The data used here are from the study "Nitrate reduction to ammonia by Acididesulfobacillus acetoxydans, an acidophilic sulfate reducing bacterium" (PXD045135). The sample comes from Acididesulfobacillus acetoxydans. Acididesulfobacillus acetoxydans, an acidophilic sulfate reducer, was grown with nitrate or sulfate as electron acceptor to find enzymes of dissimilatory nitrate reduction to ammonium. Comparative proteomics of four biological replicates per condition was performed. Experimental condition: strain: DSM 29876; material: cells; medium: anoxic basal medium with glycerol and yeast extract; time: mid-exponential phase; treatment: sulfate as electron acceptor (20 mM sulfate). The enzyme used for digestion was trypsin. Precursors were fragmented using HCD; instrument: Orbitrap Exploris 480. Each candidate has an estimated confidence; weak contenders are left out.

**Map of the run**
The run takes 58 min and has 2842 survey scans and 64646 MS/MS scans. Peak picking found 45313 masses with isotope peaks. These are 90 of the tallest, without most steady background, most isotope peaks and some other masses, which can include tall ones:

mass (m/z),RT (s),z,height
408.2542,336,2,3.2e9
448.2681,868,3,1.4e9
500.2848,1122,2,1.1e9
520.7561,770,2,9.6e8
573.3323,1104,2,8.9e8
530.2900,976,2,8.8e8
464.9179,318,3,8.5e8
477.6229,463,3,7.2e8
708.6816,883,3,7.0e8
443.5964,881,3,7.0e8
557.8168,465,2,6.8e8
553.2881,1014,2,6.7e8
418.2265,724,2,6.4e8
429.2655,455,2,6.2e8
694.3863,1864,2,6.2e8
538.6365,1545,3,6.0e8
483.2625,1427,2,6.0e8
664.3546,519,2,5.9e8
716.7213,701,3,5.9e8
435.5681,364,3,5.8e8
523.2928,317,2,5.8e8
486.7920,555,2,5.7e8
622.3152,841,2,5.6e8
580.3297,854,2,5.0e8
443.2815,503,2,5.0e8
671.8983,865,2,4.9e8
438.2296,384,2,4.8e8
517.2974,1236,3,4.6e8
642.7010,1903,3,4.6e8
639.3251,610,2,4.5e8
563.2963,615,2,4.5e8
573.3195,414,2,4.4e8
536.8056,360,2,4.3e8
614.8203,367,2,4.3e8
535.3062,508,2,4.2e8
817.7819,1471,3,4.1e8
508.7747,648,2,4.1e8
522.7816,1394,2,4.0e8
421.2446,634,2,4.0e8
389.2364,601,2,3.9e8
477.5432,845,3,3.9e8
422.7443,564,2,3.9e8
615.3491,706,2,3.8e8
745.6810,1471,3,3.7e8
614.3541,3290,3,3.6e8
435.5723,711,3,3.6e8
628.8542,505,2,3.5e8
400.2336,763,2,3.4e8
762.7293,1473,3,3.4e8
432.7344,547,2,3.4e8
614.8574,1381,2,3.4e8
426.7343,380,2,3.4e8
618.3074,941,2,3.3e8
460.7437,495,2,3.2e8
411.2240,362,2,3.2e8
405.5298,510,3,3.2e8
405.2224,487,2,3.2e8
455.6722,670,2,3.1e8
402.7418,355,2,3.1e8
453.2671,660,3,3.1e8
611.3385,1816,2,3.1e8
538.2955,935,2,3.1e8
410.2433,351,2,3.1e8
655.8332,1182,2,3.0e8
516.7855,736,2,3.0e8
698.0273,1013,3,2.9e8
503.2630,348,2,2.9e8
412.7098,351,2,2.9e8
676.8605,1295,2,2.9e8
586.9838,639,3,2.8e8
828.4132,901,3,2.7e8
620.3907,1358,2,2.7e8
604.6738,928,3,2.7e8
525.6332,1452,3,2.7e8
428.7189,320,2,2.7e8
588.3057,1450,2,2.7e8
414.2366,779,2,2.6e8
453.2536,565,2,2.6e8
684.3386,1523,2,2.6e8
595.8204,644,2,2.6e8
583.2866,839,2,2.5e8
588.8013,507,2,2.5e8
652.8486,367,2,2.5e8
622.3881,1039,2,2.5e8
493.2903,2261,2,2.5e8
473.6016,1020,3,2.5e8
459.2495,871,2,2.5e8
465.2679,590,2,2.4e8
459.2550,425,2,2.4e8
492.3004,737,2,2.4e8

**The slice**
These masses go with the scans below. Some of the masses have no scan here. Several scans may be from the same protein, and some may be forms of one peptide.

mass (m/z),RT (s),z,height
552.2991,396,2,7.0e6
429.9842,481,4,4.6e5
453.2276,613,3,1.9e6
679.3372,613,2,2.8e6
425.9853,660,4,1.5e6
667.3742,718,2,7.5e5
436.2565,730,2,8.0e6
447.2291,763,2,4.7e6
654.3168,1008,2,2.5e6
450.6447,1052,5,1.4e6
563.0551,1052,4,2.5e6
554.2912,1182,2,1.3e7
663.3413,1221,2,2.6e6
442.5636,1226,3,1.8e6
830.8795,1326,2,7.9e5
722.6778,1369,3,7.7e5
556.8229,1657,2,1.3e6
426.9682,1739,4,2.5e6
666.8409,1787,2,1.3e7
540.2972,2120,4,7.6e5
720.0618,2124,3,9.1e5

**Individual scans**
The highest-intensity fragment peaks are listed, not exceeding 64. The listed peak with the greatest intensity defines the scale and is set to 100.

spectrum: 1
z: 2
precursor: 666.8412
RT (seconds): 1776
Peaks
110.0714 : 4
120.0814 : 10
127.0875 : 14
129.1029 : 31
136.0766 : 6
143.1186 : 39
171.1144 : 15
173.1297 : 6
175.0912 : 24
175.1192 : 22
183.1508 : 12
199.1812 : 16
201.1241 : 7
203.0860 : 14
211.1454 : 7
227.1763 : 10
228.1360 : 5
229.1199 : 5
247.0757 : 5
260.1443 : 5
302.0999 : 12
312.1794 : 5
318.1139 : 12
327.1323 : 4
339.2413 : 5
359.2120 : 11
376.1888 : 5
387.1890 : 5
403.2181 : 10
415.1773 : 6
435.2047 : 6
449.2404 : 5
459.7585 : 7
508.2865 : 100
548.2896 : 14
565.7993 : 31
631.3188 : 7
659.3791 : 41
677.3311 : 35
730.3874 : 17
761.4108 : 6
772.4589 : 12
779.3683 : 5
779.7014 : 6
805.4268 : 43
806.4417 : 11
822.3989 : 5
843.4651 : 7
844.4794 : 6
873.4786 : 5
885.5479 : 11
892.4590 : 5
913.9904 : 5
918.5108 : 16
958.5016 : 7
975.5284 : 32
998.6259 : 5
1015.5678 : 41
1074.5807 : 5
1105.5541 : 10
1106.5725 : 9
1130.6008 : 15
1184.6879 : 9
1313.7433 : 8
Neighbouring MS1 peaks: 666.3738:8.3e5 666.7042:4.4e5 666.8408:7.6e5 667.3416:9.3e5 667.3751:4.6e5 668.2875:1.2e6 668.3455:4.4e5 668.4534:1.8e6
Peptide: AMDPLKELMER (confidence 0.99)
Ions assigned: 175.0912 -> a2, 175.1192 -> y1, 183.1508 -> internal PL-CO, 203.0860 -> b2, 211.1454 -> internal PL, 247.0757 -> internal MD, 318.1139 -> b3, 339.2413 -> internal PLK, 403.2181 -> y6++, 435.2047 -> y3, 459.7585 -> y7++, 508.2865 -> y8++, 548.2896 -> y4, 565.7993 -> y9++, 631.3188 -> y10++, 677.3311 -> y5, 805.4268 -> y6, 918.5108 -> y7, 1015.5678 -> y8, 1130.6008 -> y9
Looks chimeric with: AVGEDIVEGEILLPIHHR (3+), giving 171.1144 -> b2, 228.1360 -> b3, 312.1794 -> y2, 449.2404 -> y3, 659.3791 -> y5, 772.4589 -> y6, 885.5479 -> y7, 998.6259 -> y8, 1184.6879 -> y10, 1313.7433 -> y11

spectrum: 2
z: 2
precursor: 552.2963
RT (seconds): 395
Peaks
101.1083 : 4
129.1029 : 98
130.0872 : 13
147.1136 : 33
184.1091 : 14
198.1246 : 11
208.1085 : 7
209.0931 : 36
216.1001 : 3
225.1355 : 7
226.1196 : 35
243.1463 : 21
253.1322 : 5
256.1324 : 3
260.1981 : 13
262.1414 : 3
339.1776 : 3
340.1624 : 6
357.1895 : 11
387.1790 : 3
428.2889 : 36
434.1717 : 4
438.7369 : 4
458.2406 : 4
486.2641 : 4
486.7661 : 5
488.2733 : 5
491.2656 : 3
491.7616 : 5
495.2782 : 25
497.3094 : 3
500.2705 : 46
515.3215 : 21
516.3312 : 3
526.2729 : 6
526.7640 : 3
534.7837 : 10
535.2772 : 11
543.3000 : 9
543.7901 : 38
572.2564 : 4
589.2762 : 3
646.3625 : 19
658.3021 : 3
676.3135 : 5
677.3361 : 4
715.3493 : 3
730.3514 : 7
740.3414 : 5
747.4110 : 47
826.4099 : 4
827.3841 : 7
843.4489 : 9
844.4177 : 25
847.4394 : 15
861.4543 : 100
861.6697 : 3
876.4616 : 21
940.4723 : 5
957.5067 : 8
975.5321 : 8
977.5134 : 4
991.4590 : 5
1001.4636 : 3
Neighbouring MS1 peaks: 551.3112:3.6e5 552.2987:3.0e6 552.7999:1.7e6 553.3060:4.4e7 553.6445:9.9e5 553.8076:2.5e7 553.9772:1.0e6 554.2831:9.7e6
Peptide: NKNTMSPALK (confidence 0.90)
Ions assigned: 101.1083 -> imm K, 129.1029 -> y1-H2O, 130.0872 -> y1-NH3, 147.1136 -> y1, 216.1001 -> internal NT, 225.1355 -> b2-H2O, 226.1196 -> b2-NH3, 243.1463 -> b2, 256.1324 -> internal SPA, 260.1981 -> y2, 339.1776 -> b3-H2O, 340.1624 -> b3-NH3, 357.1895 -> b3, 428.2889 -> y4, 434.1717 -> internal NTMS, 458.2406 -> b4, 486.7661 -> y9-NH3++, 495.2782 -> y9++, 497.3094 -> y5-H2O, 515.3215 -> y5, 543.3000 -> precursor-H2O++, 543.7901 -> precursor-NH3++, 572.2564 -> b5-NH3, 589.2762 -> b5, 646.3625 -> y6, 658.3021 -> b6-H2O, 676.3135 -> b6, 747.4110 -> y7, 843.4489 -> y8-H2O, 861.4543 -> y8

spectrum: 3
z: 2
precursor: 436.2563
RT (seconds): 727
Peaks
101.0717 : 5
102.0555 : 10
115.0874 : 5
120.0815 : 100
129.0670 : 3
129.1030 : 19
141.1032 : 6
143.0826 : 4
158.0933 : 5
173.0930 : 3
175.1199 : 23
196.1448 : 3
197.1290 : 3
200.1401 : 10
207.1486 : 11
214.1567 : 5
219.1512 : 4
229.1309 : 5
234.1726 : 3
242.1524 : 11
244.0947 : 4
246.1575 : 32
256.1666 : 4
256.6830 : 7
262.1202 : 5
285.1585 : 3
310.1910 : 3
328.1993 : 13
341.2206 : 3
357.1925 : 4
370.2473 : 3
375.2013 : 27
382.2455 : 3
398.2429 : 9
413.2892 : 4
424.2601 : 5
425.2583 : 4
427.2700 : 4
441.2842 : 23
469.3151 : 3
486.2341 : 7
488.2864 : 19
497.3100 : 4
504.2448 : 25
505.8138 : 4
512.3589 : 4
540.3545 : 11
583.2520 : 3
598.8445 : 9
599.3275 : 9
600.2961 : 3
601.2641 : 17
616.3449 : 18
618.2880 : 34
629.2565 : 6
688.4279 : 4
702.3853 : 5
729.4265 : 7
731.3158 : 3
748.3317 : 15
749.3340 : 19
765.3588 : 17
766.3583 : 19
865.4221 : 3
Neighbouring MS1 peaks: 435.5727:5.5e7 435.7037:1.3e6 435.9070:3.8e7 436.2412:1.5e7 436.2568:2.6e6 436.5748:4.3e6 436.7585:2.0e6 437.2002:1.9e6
Peptide: AAIQIAER (confidence 0.95)
Ions assigned: 101.0717 -> imm Q, 102.0555 -> imm E, 115.0874 -> a2, 143.0826 -> b2, 158.0933 -> y1-NH3, 175.1199 -> y1, 256.1666 -> b3, 357.1925 -> y3-H2O, 375.2013 -> y3, 469.3151 -> a5, 488.2864 -> y4, 497.3100 -> b5, 616.3449 -> y5, 729.4265 -> y6
Looks chimeric with: AKQIVFNEEAR (3+), giving 200.1401 -> b2, 246.1575 -> y2, 328.1993 -> b3, 441.2842 -> b4, 504.2448 -> y4, 540.3545 -> b5, 618.2880 -> y5, 765.3588 -> y6

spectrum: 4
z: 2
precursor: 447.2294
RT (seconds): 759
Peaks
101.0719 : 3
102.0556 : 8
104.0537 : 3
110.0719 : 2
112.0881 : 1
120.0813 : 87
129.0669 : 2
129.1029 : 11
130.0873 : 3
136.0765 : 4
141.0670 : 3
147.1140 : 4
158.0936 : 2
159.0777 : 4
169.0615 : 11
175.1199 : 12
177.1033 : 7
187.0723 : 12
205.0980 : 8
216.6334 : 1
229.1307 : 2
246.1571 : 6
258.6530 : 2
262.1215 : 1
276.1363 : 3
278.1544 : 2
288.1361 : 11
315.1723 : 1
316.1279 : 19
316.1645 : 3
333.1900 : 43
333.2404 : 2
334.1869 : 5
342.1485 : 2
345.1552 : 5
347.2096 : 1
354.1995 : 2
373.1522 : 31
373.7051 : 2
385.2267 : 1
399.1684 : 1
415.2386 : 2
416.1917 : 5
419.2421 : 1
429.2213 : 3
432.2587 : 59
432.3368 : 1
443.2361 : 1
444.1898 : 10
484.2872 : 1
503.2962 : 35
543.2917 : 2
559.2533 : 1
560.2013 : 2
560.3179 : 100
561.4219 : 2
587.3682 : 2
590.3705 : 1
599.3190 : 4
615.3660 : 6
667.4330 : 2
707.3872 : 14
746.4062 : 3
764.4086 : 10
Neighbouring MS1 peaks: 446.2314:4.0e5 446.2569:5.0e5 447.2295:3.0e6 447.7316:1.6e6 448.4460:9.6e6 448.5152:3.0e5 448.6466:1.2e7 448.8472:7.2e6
Peptide: EGFGAVSAR (confidence 0.99)
Ions assigned: 101.0719 -> internal GA-CO, 102.0556 -> a1, 112.0881 -> imm R-NH3, 120.0813 -> imm F, 129.0669 -> internal GA, 158.0936 -> y1-NH3, 159.0777 -> a2, 169.0615 -> b2-H2O, 175.1199 -> y1, 177.1033 -> internal GF-CO, 187.0723 -> b2, 205.0980 -> internal GF, 216.6334 -> y4++, 229.1307 -> y2-NH3, 246.1571 -> y2, 262.1215 -> internal GFG, 276.1363 -> internal FGA, 316.1279 -> b3-H2O, 316.1645 -> y3-NH3, 333.1900 -> y3, 354.1995 -> y7++, 373.1522 -> b4-H2O, 373.7051 -> y8-H2O++, 432.2587 -> y4, 444.1898 -> b5-H2O, 503.2962 -> y5, 543.2917 -> y6-NH3, 560.3179 -> y6, 707.3872 -> y7, 764.4086 -> y8

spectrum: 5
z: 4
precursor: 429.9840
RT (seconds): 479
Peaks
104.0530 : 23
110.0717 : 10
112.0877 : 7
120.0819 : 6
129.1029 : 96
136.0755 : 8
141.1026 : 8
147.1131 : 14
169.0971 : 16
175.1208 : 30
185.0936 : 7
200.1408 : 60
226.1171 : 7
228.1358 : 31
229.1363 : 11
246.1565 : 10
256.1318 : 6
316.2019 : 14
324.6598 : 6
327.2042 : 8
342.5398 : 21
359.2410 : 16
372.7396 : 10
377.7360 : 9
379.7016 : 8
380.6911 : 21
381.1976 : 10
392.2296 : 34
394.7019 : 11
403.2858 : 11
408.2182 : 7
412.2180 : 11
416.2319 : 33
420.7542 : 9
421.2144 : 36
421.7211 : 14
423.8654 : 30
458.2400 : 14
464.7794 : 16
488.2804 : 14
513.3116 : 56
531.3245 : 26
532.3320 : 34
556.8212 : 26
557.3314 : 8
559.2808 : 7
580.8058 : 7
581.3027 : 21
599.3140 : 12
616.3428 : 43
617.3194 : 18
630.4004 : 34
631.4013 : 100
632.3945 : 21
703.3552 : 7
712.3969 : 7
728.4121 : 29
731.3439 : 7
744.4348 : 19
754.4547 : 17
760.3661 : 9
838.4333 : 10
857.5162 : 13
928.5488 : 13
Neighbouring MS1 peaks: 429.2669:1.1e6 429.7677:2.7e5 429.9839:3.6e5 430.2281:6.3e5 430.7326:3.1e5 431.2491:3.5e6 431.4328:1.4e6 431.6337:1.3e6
Peptide: NKNTM[+15.9949]SPALKQEIAR (confidence 0.99)
Ions assigned: 104.0530 -> imm M, 112.0877 -> imm R-NH3, 175.1208 -> y1, 226.1171 -> b2-NH3, 246.1565 -> y2, 342.5398 -> y9+++, 359.2410 -> y3, 420.7542 -> y7-NH3++, 458.2400 -> b4, 464.7794 -> y8++, 488.2804 -> y4, 513.3116 -> y9++, 556.8212 -> y10++, 599.3140 -> y5-NH3, 616.3428 -> y5, 744.4348 -> y6, 857.5162 -> y7, 928.5488 -> y8

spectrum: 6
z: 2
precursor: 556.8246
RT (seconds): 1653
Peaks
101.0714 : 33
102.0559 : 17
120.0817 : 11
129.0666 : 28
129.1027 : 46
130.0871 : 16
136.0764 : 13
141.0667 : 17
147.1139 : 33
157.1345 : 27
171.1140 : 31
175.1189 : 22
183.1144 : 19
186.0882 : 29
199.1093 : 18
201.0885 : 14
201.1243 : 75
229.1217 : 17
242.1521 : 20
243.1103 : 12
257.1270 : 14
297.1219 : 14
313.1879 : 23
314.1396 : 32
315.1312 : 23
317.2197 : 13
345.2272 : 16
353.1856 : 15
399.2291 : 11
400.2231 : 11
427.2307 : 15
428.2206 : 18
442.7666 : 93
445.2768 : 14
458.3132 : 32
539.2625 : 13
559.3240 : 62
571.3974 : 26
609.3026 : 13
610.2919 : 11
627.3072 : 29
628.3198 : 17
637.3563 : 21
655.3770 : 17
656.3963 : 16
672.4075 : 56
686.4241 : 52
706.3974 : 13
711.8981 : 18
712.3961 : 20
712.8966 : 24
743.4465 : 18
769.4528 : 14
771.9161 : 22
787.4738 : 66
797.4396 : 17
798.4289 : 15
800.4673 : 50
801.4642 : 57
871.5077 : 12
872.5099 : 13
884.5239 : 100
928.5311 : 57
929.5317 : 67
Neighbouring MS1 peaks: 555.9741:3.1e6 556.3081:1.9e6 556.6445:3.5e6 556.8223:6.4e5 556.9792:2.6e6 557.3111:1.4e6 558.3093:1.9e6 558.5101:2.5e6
Peptide: AIGAGALNQAVK (confidence 0.99)
Ions assigned: 101.0714 -> imm Q, 129.1027 -> y1-H2O, 130.0871 -> y1-NH3, 147.1139 -> y1, 157.1345 -> a2, 186.0882 -> internal GAG, 242.1521 -> b3, 257.1270 -> internal GAGA, 313.1879 -> b4, 317.2197 -> y3, 427.2307 -> internal ALNQ, 445.2768 -> y4, 559.3240 -> y5, 655.3770 -> y6-NH3, 672.4075 -> y6, 743.4465 -> y7, 800.4673 -> y8, 871.5077 -> y9, 872.5099 -> y9 13C, 928.5311 -> y10, 929.5317 -> y10 13C

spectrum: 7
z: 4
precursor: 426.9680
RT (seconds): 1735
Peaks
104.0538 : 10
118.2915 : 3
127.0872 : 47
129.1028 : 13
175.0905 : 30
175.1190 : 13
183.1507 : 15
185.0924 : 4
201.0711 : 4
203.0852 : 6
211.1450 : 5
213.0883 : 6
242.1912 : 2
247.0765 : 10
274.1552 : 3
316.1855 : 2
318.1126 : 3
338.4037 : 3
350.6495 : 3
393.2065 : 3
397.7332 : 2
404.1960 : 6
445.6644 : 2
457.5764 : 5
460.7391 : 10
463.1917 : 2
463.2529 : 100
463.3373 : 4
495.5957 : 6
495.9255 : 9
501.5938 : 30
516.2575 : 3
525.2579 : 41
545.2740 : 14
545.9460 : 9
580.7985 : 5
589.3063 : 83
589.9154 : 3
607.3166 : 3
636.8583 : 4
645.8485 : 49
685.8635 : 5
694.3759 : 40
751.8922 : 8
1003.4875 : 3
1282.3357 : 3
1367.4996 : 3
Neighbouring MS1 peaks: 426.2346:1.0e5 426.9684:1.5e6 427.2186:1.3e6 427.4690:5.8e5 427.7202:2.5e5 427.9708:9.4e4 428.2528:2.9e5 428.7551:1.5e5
Against scan 1, the neutral mass is about 372.18 Da heavier. Recurring here: scan 1's b2, b3 and y1. Moved by the same mass, divided by the ion's charge: scan 1's y6++ to 589.3063 (y9++ here), y7++ to 645.8485 (y10++ here), y8++ to 694.3759 (y11++ here), y9++ to 751.8922 (y12++ here).
Peptide: AMDPLKELMERTDR (confidence 0.99)
Ions assigned: 104.0538 -> imm M, 175.0905 -> a2, 175.1190 -> y1, 183.1507 -> internal PL-CO, 185.0924 -> internal DP-CO, 203.0852 -> b2, 211.1450 -> internal PL, 213.0883 -> internal DP, 247.0765 -> internal MD, 274.1552 -> y4++, 318.1126 -> b3, 393.2065 -> y9+++, 404.1960 -> y6++, 460.7391 -> y7++, 463.2529 -> y11+++, 501.5938 -> y12+++, 516.2575 -> y8-H2O++, 525.2579 -> y8++, 545.2740 -> y13+++, 580.7985 -> y9-NH3++, 589.3063 -> y9++, 645.8485 -> y10++, 685.8635 -> y11-NH3++, 694.3759 -> y11++, 751.8922 -> y12++

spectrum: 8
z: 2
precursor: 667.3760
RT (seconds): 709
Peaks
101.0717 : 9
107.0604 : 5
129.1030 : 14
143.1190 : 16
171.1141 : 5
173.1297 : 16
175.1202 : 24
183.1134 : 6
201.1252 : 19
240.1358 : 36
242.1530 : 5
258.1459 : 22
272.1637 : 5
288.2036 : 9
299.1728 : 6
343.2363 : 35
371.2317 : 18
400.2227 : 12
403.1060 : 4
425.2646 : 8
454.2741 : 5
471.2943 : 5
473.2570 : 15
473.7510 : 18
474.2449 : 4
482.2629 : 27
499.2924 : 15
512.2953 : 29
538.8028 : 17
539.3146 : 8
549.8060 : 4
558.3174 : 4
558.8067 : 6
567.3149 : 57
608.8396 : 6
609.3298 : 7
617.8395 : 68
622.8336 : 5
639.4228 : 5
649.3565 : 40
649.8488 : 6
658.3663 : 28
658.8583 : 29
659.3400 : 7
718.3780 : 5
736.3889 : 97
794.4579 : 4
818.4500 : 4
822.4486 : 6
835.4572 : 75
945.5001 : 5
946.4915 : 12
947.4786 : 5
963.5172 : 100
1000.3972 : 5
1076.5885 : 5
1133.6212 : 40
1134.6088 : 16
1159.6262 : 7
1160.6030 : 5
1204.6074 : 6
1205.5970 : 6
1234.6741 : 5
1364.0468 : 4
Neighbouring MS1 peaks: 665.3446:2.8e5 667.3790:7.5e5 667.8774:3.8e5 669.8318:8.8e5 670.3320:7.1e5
Peptide: unknown

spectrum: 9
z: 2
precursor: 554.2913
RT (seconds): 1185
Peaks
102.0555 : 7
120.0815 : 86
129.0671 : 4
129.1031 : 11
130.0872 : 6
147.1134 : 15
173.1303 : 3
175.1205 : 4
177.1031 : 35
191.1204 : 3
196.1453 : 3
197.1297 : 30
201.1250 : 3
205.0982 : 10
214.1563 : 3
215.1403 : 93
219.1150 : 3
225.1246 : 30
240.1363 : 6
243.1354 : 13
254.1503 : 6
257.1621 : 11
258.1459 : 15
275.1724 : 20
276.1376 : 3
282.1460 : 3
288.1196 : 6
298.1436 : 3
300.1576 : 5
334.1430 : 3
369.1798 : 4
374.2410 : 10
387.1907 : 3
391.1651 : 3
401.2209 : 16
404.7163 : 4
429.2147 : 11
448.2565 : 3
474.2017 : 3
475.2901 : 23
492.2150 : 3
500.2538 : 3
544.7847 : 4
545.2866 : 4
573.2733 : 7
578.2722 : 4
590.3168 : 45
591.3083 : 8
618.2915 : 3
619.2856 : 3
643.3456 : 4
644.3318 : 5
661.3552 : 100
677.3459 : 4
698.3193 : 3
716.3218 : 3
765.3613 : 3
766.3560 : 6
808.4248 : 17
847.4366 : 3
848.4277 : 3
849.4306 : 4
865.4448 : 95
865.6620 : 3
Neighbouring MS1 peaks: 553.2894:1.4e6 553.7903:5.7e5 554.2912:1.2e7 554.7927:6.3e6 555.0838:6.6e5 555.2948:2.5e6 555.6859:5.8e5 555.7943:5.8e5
Peptide: ELGFADTVQK (confidence 0.99)
Ions assigned: 102.0555 -> a1, 120.0815 -> imm F, 129.1031 -> y1-H2O, 130.0872 -> y1-NH3, 147.1134 -> y1, 173.1303 -> internal TV-CO, 177.1031 -> internal GF-CO, 191.1204 -> internal FA-CO, 201.1250 -> internal TV, 205.0982 -> internal GF, 215.1403 -> a2, 219.1150 -> internal FA, 225.1246 -> b2-H2O, 243.1354 -> b2, 257.1621 -> y2-H2O, 258.1459 -> y2-NH3, 275.1724 -> y2, 276.1376 -> internal GFA, 282.1460 -> b3-H2O, 288.1196 -> internal ADT, 300.1576 -> b3, 334.1430 -> internal FAD, 374.2410 -> y3, 387.1907 -> internal ADTV, 391.1651 -> internal GFAD, 404.7163 -> y7++, 429.2147 -> b4-H2O, 475.2901 -> y4, 500.2538 -> b5-H2O, 545.2866 -> precursor-H2O++, 590.3168 -> y5, 643.3456 -> y6-H2O, 644.3318 -> y6-NH3, 661.3552 -> y6, 716.3218 -> b7-H2O, 808.4248 -> y7, 847.4366 -> y8-H2O, 848.4277 -> y8-NH3, 865.4448 -> y8

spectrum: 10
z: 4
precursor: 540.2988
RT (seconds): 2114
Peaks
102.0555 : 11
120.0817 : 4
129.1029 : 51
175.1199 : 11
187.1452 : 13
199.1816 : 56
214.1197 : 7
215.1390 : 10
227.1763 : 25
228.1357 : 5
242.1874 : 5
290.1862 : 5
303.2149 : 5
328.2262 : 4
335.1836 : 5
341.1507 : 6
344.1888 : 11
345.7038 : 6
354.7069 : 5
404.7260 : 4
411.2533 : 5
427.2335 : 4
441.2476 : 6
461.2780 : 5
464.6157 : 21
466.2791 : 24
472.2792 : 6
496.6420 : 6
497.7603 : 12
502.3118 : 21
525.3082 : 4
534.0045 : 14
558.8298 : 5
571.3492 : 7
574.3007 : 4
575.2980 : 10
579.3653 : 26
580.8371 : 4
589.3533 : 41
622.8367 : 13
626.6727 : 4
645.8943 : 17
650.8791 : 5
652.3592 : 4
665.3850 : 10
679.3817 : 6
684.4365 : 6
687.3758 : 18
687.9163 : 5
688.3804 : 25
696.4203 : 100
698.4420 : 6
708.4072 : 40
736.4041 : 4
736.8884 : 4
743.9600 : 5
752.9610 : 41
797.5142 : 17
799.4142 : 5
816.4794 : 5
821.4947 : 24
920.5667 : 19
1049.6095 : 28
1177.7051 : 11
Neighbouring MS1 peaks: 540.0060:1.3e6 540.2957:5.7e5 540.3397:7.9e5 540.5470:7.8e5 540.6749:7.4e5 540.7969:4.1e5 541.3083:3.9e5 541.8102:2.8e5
Peptide: DGRFVLKELEGLNPENLKS (confidence 0.90)
Ions assigned: 102.0555 -> imm E, 120.0817 -> imm F, 335.1836 -> y6-H2O++, 344.1888 -> y6++, 461.2780 -> y4, 575.2980 -> b5, 622.8367 -> b11++, 679.3817 -> b12++, 687.3758 -> y6, 688.3804 -> b6, 736.4041 -> b13++, 816.4794 -> b7
Looks chimeric with: ILTLKEVIELYKR (3+), giving 175.1199 -> y1, 227.1763 -> b2, 303.2149 -> y2, 328.2262 -> b3, 466.2791 -> y3, 579.3653 -> y4, 708.4072 -> y5, 797.5142 -> b7, 821.4947 -> y6, 920.5667 -> y7, 1049.6095 -> y8, 1177.7051 -> y9

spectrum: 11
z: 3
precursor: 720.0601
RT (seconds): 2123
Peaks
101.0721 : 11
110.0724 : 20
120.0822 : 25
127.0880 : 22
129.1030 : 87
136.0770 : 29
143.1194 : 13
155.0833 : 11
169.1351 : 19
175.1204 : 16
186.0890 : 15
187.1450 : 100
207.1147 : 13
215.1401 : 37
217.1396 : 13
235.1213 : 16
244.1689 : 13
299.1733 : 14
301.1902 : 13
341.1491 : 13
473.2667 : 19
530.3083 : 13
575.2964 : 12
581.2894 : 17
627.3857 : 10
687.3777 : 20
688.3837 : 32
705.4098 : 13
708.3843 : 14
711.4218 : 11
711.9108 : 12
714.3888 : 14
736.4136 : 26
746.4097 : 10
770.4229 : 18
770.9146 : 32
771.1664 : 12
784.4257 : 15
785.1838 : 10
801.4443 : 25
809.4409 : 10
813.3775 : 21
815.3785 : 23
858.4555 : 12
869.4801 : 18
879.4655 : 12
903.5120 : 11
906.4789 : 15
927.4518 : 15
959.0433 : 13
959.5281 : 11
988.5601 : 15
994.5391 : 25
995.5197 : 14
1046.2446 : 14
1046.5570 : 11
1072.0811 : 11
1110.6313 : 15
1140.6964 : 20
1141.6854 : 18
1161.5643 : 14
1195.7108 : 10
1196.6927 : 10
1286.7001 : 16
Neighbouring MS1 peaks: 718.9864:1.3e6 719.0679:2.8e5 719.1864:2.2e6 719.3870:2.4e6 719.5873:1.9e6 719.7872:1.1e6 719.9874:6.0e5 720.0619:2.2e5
The same neutral mass as scan 10, at another charge and at about the same time. Recurring here: scan 10's b5, b6, b13++ and y6.
Peptide: DGRFVLKELEGLNPENLKS (confidence 0.90)
Ions assigned: 120.0822 -> imm F, 473.2667 -> b8++, 575.2964 -> b5, 687.3777 -> y6, 688.3837 -> b6, 714.3888 -> precursor-NH3+++, 736.4136 -> b13++, 906.4789 -> b16++

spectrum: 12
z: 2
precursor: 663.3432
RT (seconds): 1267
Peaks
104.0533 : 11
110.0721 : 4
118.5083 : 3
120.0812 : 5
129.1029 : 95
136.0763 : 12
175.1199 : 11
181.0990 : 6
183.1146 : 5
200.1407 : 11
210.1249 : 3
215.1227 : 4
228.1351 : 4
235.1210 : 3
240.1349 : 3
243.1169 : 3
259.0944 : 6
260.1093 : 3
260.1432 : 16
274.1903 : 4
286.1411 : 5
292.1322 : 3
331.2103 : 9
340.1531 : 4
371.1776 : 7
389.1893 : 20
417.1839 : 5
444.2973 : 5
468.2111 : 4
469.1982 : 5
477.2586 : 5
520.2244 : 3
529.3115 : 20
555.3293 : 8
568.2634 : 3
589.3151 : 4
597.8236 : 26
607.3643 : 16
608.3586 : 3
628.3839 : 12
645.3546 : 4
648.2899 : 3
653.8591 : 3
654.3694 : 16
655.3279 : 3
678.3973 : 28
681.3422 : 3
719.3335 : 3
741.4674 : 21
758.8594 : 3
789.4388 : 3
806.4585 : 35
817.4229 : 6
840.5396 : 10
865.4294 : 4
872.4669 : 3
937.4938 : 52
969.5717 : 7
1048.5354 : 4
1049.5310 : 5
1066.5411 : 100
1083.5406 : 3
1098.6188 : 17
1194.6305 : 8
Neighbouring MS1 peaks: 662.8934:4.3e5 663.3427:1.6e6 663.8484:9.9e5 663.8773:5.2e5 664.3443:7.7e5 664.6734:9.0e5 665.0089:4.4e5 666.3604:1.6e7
Peptide: MKEMQAYIGVR (confidence 0.99)
Ions assigned: 104.0533 -> imm M, 136.0763 -> imm Y, 175.1199 -> y1, 243.1169 -> b2-NH3, 260.1093 -> internal MQ, 260.1432 -> b2, 274.1903 -> y2, 331.2103 -> y3, 371.1776 -> b3-H2O, 389.1893 -> b3, 444.2973 -> y4, 520.2244 -> b4, 589.3151 -> y10-NH3++, 597.8236 -> y10++, 607.3643 -> y5, 648.2899 -> b5, 678.3973 -> y6, 719.3335 -> b6, 789.4388 -> y7-NH3, 806.4585 -> y7, 937.4938 -> y8, 1048.5354 -> y9-H2O, 1049.5310 -> y9-NH3, 1066.5411 -> y9, 1194.6305 -> y10

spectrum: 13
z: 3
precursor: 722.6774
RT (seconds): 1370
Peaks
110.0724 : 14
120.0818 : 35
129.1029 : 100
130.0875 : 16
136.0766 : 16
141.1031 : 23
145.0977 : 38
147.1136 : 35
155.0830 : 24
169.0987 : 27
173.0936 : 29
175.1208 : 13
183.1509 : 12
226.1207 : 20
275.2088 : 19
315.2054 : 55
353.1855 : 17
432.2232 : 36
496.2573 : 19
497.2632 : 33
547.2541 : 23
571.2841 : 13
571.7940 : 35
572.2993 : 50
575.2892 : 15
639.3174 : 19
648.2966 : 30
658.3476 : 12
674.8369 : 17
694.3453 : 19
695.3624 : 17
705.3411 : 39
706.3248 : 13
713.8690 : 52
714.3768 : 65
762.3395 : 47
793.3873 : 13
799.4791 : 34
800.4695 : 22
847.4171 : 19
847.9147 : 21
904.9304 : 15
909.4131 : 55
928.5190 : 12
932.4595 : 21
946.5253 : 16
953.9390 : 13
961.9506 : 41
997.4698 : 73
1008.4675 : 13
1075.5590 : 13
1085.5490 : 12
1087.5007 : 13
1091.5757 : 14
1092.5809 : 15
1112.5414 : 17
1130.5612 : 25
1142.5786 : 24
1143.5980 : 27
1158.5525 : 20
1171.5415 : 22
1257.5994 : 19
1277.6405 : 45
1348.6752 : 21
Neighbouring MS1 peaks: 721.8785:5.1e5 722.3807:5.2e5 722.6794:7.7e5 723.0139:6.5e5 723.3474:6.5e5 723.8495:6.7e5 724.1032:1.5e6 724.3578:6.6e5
Peptide: ATANDTERVEAVFNTDEGAR (confidence 0.99)
Ions assigned: 120.0818 -> imm F, 145.0977 -> a2, 155.0830 -> b2-H2O, 173.0936 -> b2, 175.1208 -> y1, 226.1207 -> b3-H2O, 432.2232 -> y4, 547.2541 -> y5, 648.2966 -> y6, 694.3453 -> b13-NH3++, 762.3395 -> y7, 847.4171 -> y15++, 847.9147 -> y15++ 13C, 904.9304 -> y16++, 909.4131 -> y8, 961.9506 -> y17++, 997.4698 -> y18++, 1008.4675 -> y9, 1087.5007 -> b10, 1158.5525 -> b11, 1257.5994 -> b12

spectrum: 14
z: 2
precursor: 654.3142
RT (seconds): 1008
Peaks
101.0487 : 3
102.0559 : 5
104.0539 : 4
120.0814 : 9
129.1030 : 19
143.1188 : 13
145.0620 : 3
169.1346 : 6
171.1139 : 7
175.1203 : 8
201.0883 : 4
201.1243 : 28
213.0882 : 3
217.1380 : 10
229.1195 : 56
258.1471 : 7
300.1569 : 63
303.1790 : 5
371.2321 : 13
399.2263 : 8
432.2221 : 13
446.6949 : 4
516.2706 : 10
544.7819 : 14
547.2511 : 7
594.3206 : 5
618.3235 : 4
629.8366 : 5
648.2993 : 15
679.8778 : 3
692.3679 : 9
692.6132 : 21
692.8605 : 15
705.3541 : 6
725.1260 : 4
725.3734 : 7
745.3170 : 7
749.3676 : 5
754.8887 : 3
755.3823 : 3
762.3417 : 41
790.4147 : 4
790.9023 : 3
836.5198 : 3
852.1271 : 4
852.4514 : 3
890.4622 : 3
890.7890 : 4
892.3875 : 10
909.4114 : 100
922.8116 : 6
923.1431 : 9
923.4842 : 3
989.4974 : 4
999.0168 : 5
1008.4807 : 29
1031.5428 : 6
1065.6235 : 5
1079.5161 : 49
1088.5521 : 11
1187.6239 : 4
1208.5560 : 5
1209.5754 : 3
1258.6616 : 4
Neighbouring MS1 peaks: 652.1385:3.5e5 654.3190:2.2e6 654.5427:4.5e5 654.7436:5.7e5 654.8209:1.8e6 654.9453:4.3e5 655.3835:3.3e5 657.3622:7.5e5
Compared with scan 13, the neutral mass is about 858.40 Da lighter. Shared peaks include that scan's y1, y4, y5, y6, y7, y8 and y9. Moved by the same mass: scan 13's b11 to 300.1569 (b3 here).
Peptide: VEAVFNTDEGAR (confidence 0.90)
Ions assigned: 102.0559 -> imm E, 120.0814 -> imm F, 143.1188 -> internal AV-CO, 171.1139 -> internal AV, 175.1203 -> y1, 201.0883 -> internal EA, 201.1243 -> a2, 229.1195 -> b2, 300.1569 -> b3, 303.1790 -> y3, 399.2263 -> b4, 432.2221 -> y4, 446.6949 -> y8-NH3++, 547.2511 -> y5, 648.2993 -> y6, 745.3170 -> y7-NH3, 762.3417 -> y7, 892.3875 -> y8-NH3, 909.4114 -> y8, 1008.4807 -> y9, 1079.5161 -> y10, 1208.5560 -> y11
Looks chimeric with: SGIIMPDTAKEKPQEGEVVAVGPGKMEKGER (5+), giving 145.0620 -> b2, 258.1471 -> b3, 371.2321 -> b4, 618.3235 -> y5, 749.3676 -> y6, 1031.5428 -> y9, 1088.5521 -> y10, 1187.6239 -> y11, 1258.6616 -> y12

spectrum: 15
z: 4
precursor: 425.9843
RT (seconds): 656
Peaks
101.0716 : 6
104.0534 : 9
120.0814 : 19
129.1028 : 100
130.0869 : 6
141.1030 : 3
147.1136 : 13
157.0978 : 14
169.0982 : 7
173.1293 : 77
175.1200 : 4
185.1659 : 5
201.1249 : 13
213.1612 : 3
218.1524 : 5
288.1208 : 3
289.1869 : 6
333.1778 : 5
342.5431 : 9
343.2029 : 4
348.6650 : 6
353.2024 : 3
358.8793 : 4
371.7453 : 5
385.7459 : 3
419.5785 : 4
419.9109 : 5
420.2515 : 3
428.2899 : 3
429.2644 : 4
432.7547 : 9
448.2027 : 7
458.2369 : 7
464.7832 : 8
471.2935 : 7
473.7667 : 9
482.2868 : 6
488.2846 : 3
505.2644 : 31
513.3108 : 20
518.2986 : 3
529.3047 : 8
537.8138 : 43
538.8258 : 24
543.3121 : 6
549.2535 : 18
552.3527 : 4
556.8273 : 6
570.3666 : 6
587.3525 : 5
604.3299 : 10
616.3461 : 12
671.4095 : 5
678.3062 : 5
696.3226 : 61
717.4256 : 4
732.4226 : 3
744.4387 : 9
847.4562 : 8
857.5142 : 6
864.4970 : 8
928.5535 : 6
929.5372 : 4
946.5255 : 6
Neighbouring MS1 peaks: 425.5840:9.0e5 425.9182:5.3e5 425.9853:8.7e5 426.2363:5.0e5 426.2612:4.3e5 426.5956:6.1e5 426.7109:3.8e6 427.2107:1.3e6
Relative to scan 5, this peptide measures about 16.00 Da lighter. Recurring here: scan 5's y4, y5, y6, y8, y8++, y9++, y9+++ and y10++.
Peptide: NKNTMSPALKQEIAR (confidence 0.90)
Ions assigned: 101.0716 -> imm Q, 104.0534 -> imm M, 175.1200 -> y1, 342.5431 -> y9+++, 429.2644 -> y7++, 458.2369 -> b4, 464.7832 -> y8++, 488.2846 -> y4, 513.3108 -> y9++, 556.8273 -> y10++, 616.3461 -> y5, 744.4387 -> y6, 928.5535 -> y8
Looks chimeric with: GVFTDGEK (2+), giving 147.1136 -> y1, 157.0978 -> b2, 333.1778 -> y3, 448.2027 -> y4, 549.2535 -> y5, 696.3226 -> y6

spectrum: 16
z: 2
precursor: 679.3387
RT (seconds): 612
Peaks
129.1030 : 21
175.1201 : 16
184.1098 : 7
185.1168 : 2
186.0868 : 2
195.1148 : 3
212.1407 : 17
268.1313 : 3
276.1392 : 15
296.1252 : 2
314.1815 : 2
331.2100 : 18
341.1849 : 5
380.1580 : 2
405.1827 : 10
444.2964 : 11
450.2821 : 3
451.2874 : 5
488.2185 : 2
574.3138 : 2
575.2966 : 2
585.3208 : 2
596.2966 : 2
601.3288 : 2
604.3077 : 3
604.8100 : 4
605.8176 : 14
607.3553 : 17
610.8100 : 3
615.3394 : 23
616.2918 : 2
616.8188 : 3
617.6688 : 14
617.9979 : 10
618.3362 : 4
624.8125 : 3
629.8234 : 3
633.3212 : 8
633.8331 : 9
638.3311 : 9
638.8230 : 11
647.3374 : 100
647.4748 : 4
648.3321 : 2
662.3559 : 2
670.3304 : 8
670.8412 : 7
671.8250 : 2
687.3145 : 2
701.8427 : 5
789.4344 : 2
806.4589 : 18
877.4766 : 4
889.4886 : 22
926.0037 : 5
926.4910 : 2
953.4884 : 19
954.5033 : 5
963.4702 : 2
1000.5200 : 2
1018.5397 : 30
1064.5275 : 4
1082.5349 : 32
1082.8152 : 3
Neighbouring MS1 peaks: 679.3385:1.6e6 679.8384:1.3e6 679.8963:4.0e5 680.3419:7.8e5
Compared with scan 12, the neutral mass is about 31.99 Da heavier. The peaks in common include that scan's y1, y3, y4, y5 and y7.
Peptide: M[+15.9949]KEM[+15.9949]QAYIGVR (confidence 0.99)
Ions assigned: 175.1201 -> y1, 212.1407 -> b2-CH4SO, 276.1392 -> b2, 314.1815 -> y3-NH3, 331.2100 -> y3, 341.1849 -> b3-CH4SO, 405.1827 -> b3, 444.2964 -> y4, 488.2185 -> b4-CH4SO, 605.8176 -> y10++, 607.3553 -> y5, 647.3374 -> precursor-CH4SO++, 670.3304 -> precursor-H2O++, 687.3145 -> b6-CH4SO, 789.4344 -> y7-NH3, 806.4589 -> y7, 889.4886 -> y8-CH4SO, 953.4884 -> y8, 963.4702 -> b8-CH4SO, 1018.5397 -> y9-CH4SO, 1064.5275 -> y9-H2O, 1082.5349 -> y9

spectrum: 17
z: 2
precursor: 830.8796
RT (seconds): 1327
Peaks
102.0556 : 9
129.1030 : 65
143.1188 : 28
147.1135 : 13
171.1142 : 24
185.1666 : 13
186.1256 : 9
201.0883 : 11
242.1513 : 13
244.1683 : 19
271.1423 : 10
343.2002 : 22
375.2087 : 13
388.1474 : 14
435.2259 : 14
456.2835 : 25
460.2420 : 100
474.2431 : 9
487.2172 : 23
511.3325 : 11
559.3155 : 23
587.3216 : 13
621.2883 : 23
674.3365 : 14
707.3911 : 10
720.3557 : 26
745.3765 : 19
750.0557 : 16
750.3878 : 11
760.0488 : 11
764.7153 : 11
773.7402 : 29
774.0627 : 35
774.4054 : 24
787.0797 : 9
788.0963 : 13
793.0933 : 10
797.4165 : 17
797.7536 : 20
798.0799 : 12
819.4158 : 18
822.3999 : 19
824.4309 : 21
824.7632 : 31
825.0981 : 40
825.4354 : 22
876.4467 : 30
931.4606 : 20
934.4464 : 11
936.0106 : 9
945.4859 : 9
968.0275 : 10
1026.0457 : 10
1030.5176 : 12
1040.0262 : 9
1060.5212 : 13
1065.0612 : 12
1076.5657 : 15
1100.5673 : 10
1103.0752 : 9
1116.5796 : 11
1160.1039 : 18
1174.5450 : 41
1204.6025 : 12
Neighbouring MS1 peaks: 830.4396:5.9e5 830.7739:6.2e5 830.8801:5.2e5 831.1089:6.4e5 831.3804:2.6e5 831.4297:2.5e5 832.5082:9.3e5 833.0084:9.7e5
Peptide: SGENVNEWADVPSEK (confidence 0.99)
Ions assigned: 102.0556 -> imm E, 129.1030 -> y1-H2O, 147.1135 -> y1, 388.1474 -> b4, 460.2420 -> y4, 487.2172 -> b5, 559.3155 -> y5, 674.3365 -> y6, 745.3765 -> y7, 931.4606 -> y8, 1174.5450 -> y10

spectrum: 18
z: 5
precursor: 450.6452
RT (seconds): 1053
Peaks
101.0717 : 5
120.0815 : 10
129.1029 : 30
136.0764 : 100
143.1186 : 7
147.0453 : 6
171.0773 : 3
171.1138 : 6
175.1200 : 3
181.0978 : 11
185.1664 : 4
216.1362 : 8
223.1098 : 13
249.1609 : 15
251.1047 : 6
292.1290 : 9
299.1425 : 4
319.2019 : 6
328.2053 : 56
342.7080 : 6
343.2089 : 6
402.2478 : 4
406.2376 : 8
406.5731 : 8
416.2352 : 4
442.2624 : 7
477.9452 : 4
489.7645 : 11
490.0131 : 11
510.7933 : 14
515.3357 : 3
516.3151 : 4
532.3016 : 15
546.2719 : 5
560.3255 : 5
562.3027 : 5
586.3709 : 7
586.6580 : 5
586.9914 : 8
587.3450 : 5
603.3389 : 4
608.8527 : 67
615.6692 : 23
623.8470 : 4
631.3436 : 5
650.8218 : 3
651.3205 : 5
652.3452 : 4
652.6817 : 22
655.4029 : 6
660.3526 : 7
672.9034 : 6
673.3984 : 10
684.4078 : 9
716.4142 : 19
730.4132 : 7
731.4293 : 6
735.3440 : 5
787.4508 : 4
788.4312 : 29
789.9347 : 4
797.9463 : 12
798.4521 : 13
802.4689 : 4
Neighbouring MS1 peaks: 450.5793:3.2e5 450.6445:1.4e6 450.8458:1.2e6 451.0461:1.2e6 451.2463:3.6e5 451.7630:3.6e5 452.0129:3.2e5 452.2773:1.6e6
Peptide: IYQSYYSKPVHLDQRVPR (confidence 0.99)
Ions assigned: 101.0717 -> imm Q, 136.0764 -> imm Y, 175.1200 -> y1, 216.1362 -> internal SK, 223.1098 -> internal SY-CO, 249.1609 -> a2, 251.1047 -> internal SY, 292.1290 -> internal YQ, 328.2053 -> y5++, 406.2376 -> y10+++, 406.5731 -> y10+++ 13C, 442.2624 -> y7++, 477.9452 -> y12+++, 510.7933 -> y8++, 532.3016 -> y13+++, 560.3255 -> y9++, 562.3027 -> internal PVHLD, 586.6580 -> y14+++, 586.9914 -> y14+++ 13C, 608.8527 -> y10++, 615.6692 -> y15+++, 655.4029 -> y5, 672.9034 -> y11++, 716.4142 -> y12++, 797.9463 -> y13++, 798.4521 -> y13++ 13C

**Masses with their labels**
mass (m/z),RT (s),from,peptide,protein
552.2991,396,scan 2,NKNTMSPALK,"Small acid-soluble spore protein, alpha/beta-type, conserved site (A0A8S0W4Q3)"
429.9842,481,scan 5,NKNTM[+15.9949]SPALKQEIAR,"Small acid-soluble spore protein, alpha/beta-type, conserved site (A0A8S0W4Q3)"
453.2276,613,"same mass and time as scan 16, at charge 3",M[+15.9949]KEM[+15.9949]QAYIGVR,Peptidase M29 aminopeptidase II (A0A8S0W925)
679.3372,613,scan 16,M[+15.9949]KEM[+15.9949]QAYIGVR,Peptidase M29 aminopeptidase II (A0A8S0W925)
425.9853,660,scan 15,NKNTMSPALKQEIAR,"Small acid-soluble spore protein, alpha/beta-type, conserved site (A0A8S0W4Q3)"
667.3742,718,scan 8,unassigned,-
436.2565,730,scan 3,AAIQIAER,"Small acid-soluble spore protein, alpha/beta-type, conserved site (A0A8S0W4Q3)"
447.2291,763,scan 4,EGFGAVSAR,"Small acid-soluble spore protein, alpha/beta-type, conserved site (A0A8S0W4Q3)"
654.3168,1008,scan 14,VEAVFNTDEGAR,Peptidase M29 aminopeptidase II (A0A8S0W925)
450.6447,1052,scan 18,IYQSYYSKPVHLDQRVPR,Peptidase M29 aminopeptidase II (A0A8S0W925)
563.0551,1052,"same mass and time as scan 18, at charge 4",IYQSYYSKPVHLDQRVPR,Peptidase M29 aminopeptidase II (A0A8S0W925)
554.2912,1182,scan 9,ELGFADTVQK,"Small acid-soluble spore protein, alpha/beta-type, conserved site (A0A8S0W4Q3)"
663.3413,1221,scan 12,MKEMQAYIGVR,Peptidase M29 aminopeptidase II (A0A8S0W925)
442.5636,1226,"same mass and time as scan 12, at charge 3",MKEMQAYIGVR,Peptidase M29 aminopeptidase II (A0A8S0W925)
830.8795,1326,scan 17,SGENVNEWADVPSEK,Peptidase M29 aminopeptidase II (A0A8S0W925)
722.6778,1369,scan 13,ATANDTERVEAVFNTDEGAR,Peptidase M29 aminopeptidase II (A0A8S0W925)
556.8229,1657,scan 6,AIGAGALNQAVK,"Sporulation stage V, protein S (A0A8S0W9C6)"
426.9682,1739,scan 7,AMDPLKELMERTDR,Peptidase M29 aminopeptidase II (A0A8S0W925)
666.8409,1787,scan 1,AMDPLKELMER,Peptidase M29 aminopeptidase II (A0A8S0W925)
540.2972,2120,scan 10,DGRFVLKELEGLNPENLKS,Peptidase M29 aminopeptidase II (A0A8S0W925)
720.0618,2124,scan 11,DGRFVLKELEGLNPENLKS,Peptidase M29 aminopeptidase II (A0A8S0W925)

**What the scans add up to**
- Scans 1, 7, 10, 11, 12, 13, 14, 16, 17 and 18: 8 peptides of Peptidase M29 aminopeptidase II (DEACI_1959, A0A8S0W925). These scans cover residues 85-110, 113-130, 172-185, 259-278 and 354-372 of its 372 residues.
- Scans 2, 3, 4, 5, 9 and 15: 5 peptides of Small acid-soluble spore protein, alpha/beta-type, conserved site (DEACI_1747, A0A8S0W4Q3). These scans cover residues 5-38 and 46-53 of its 57 residues.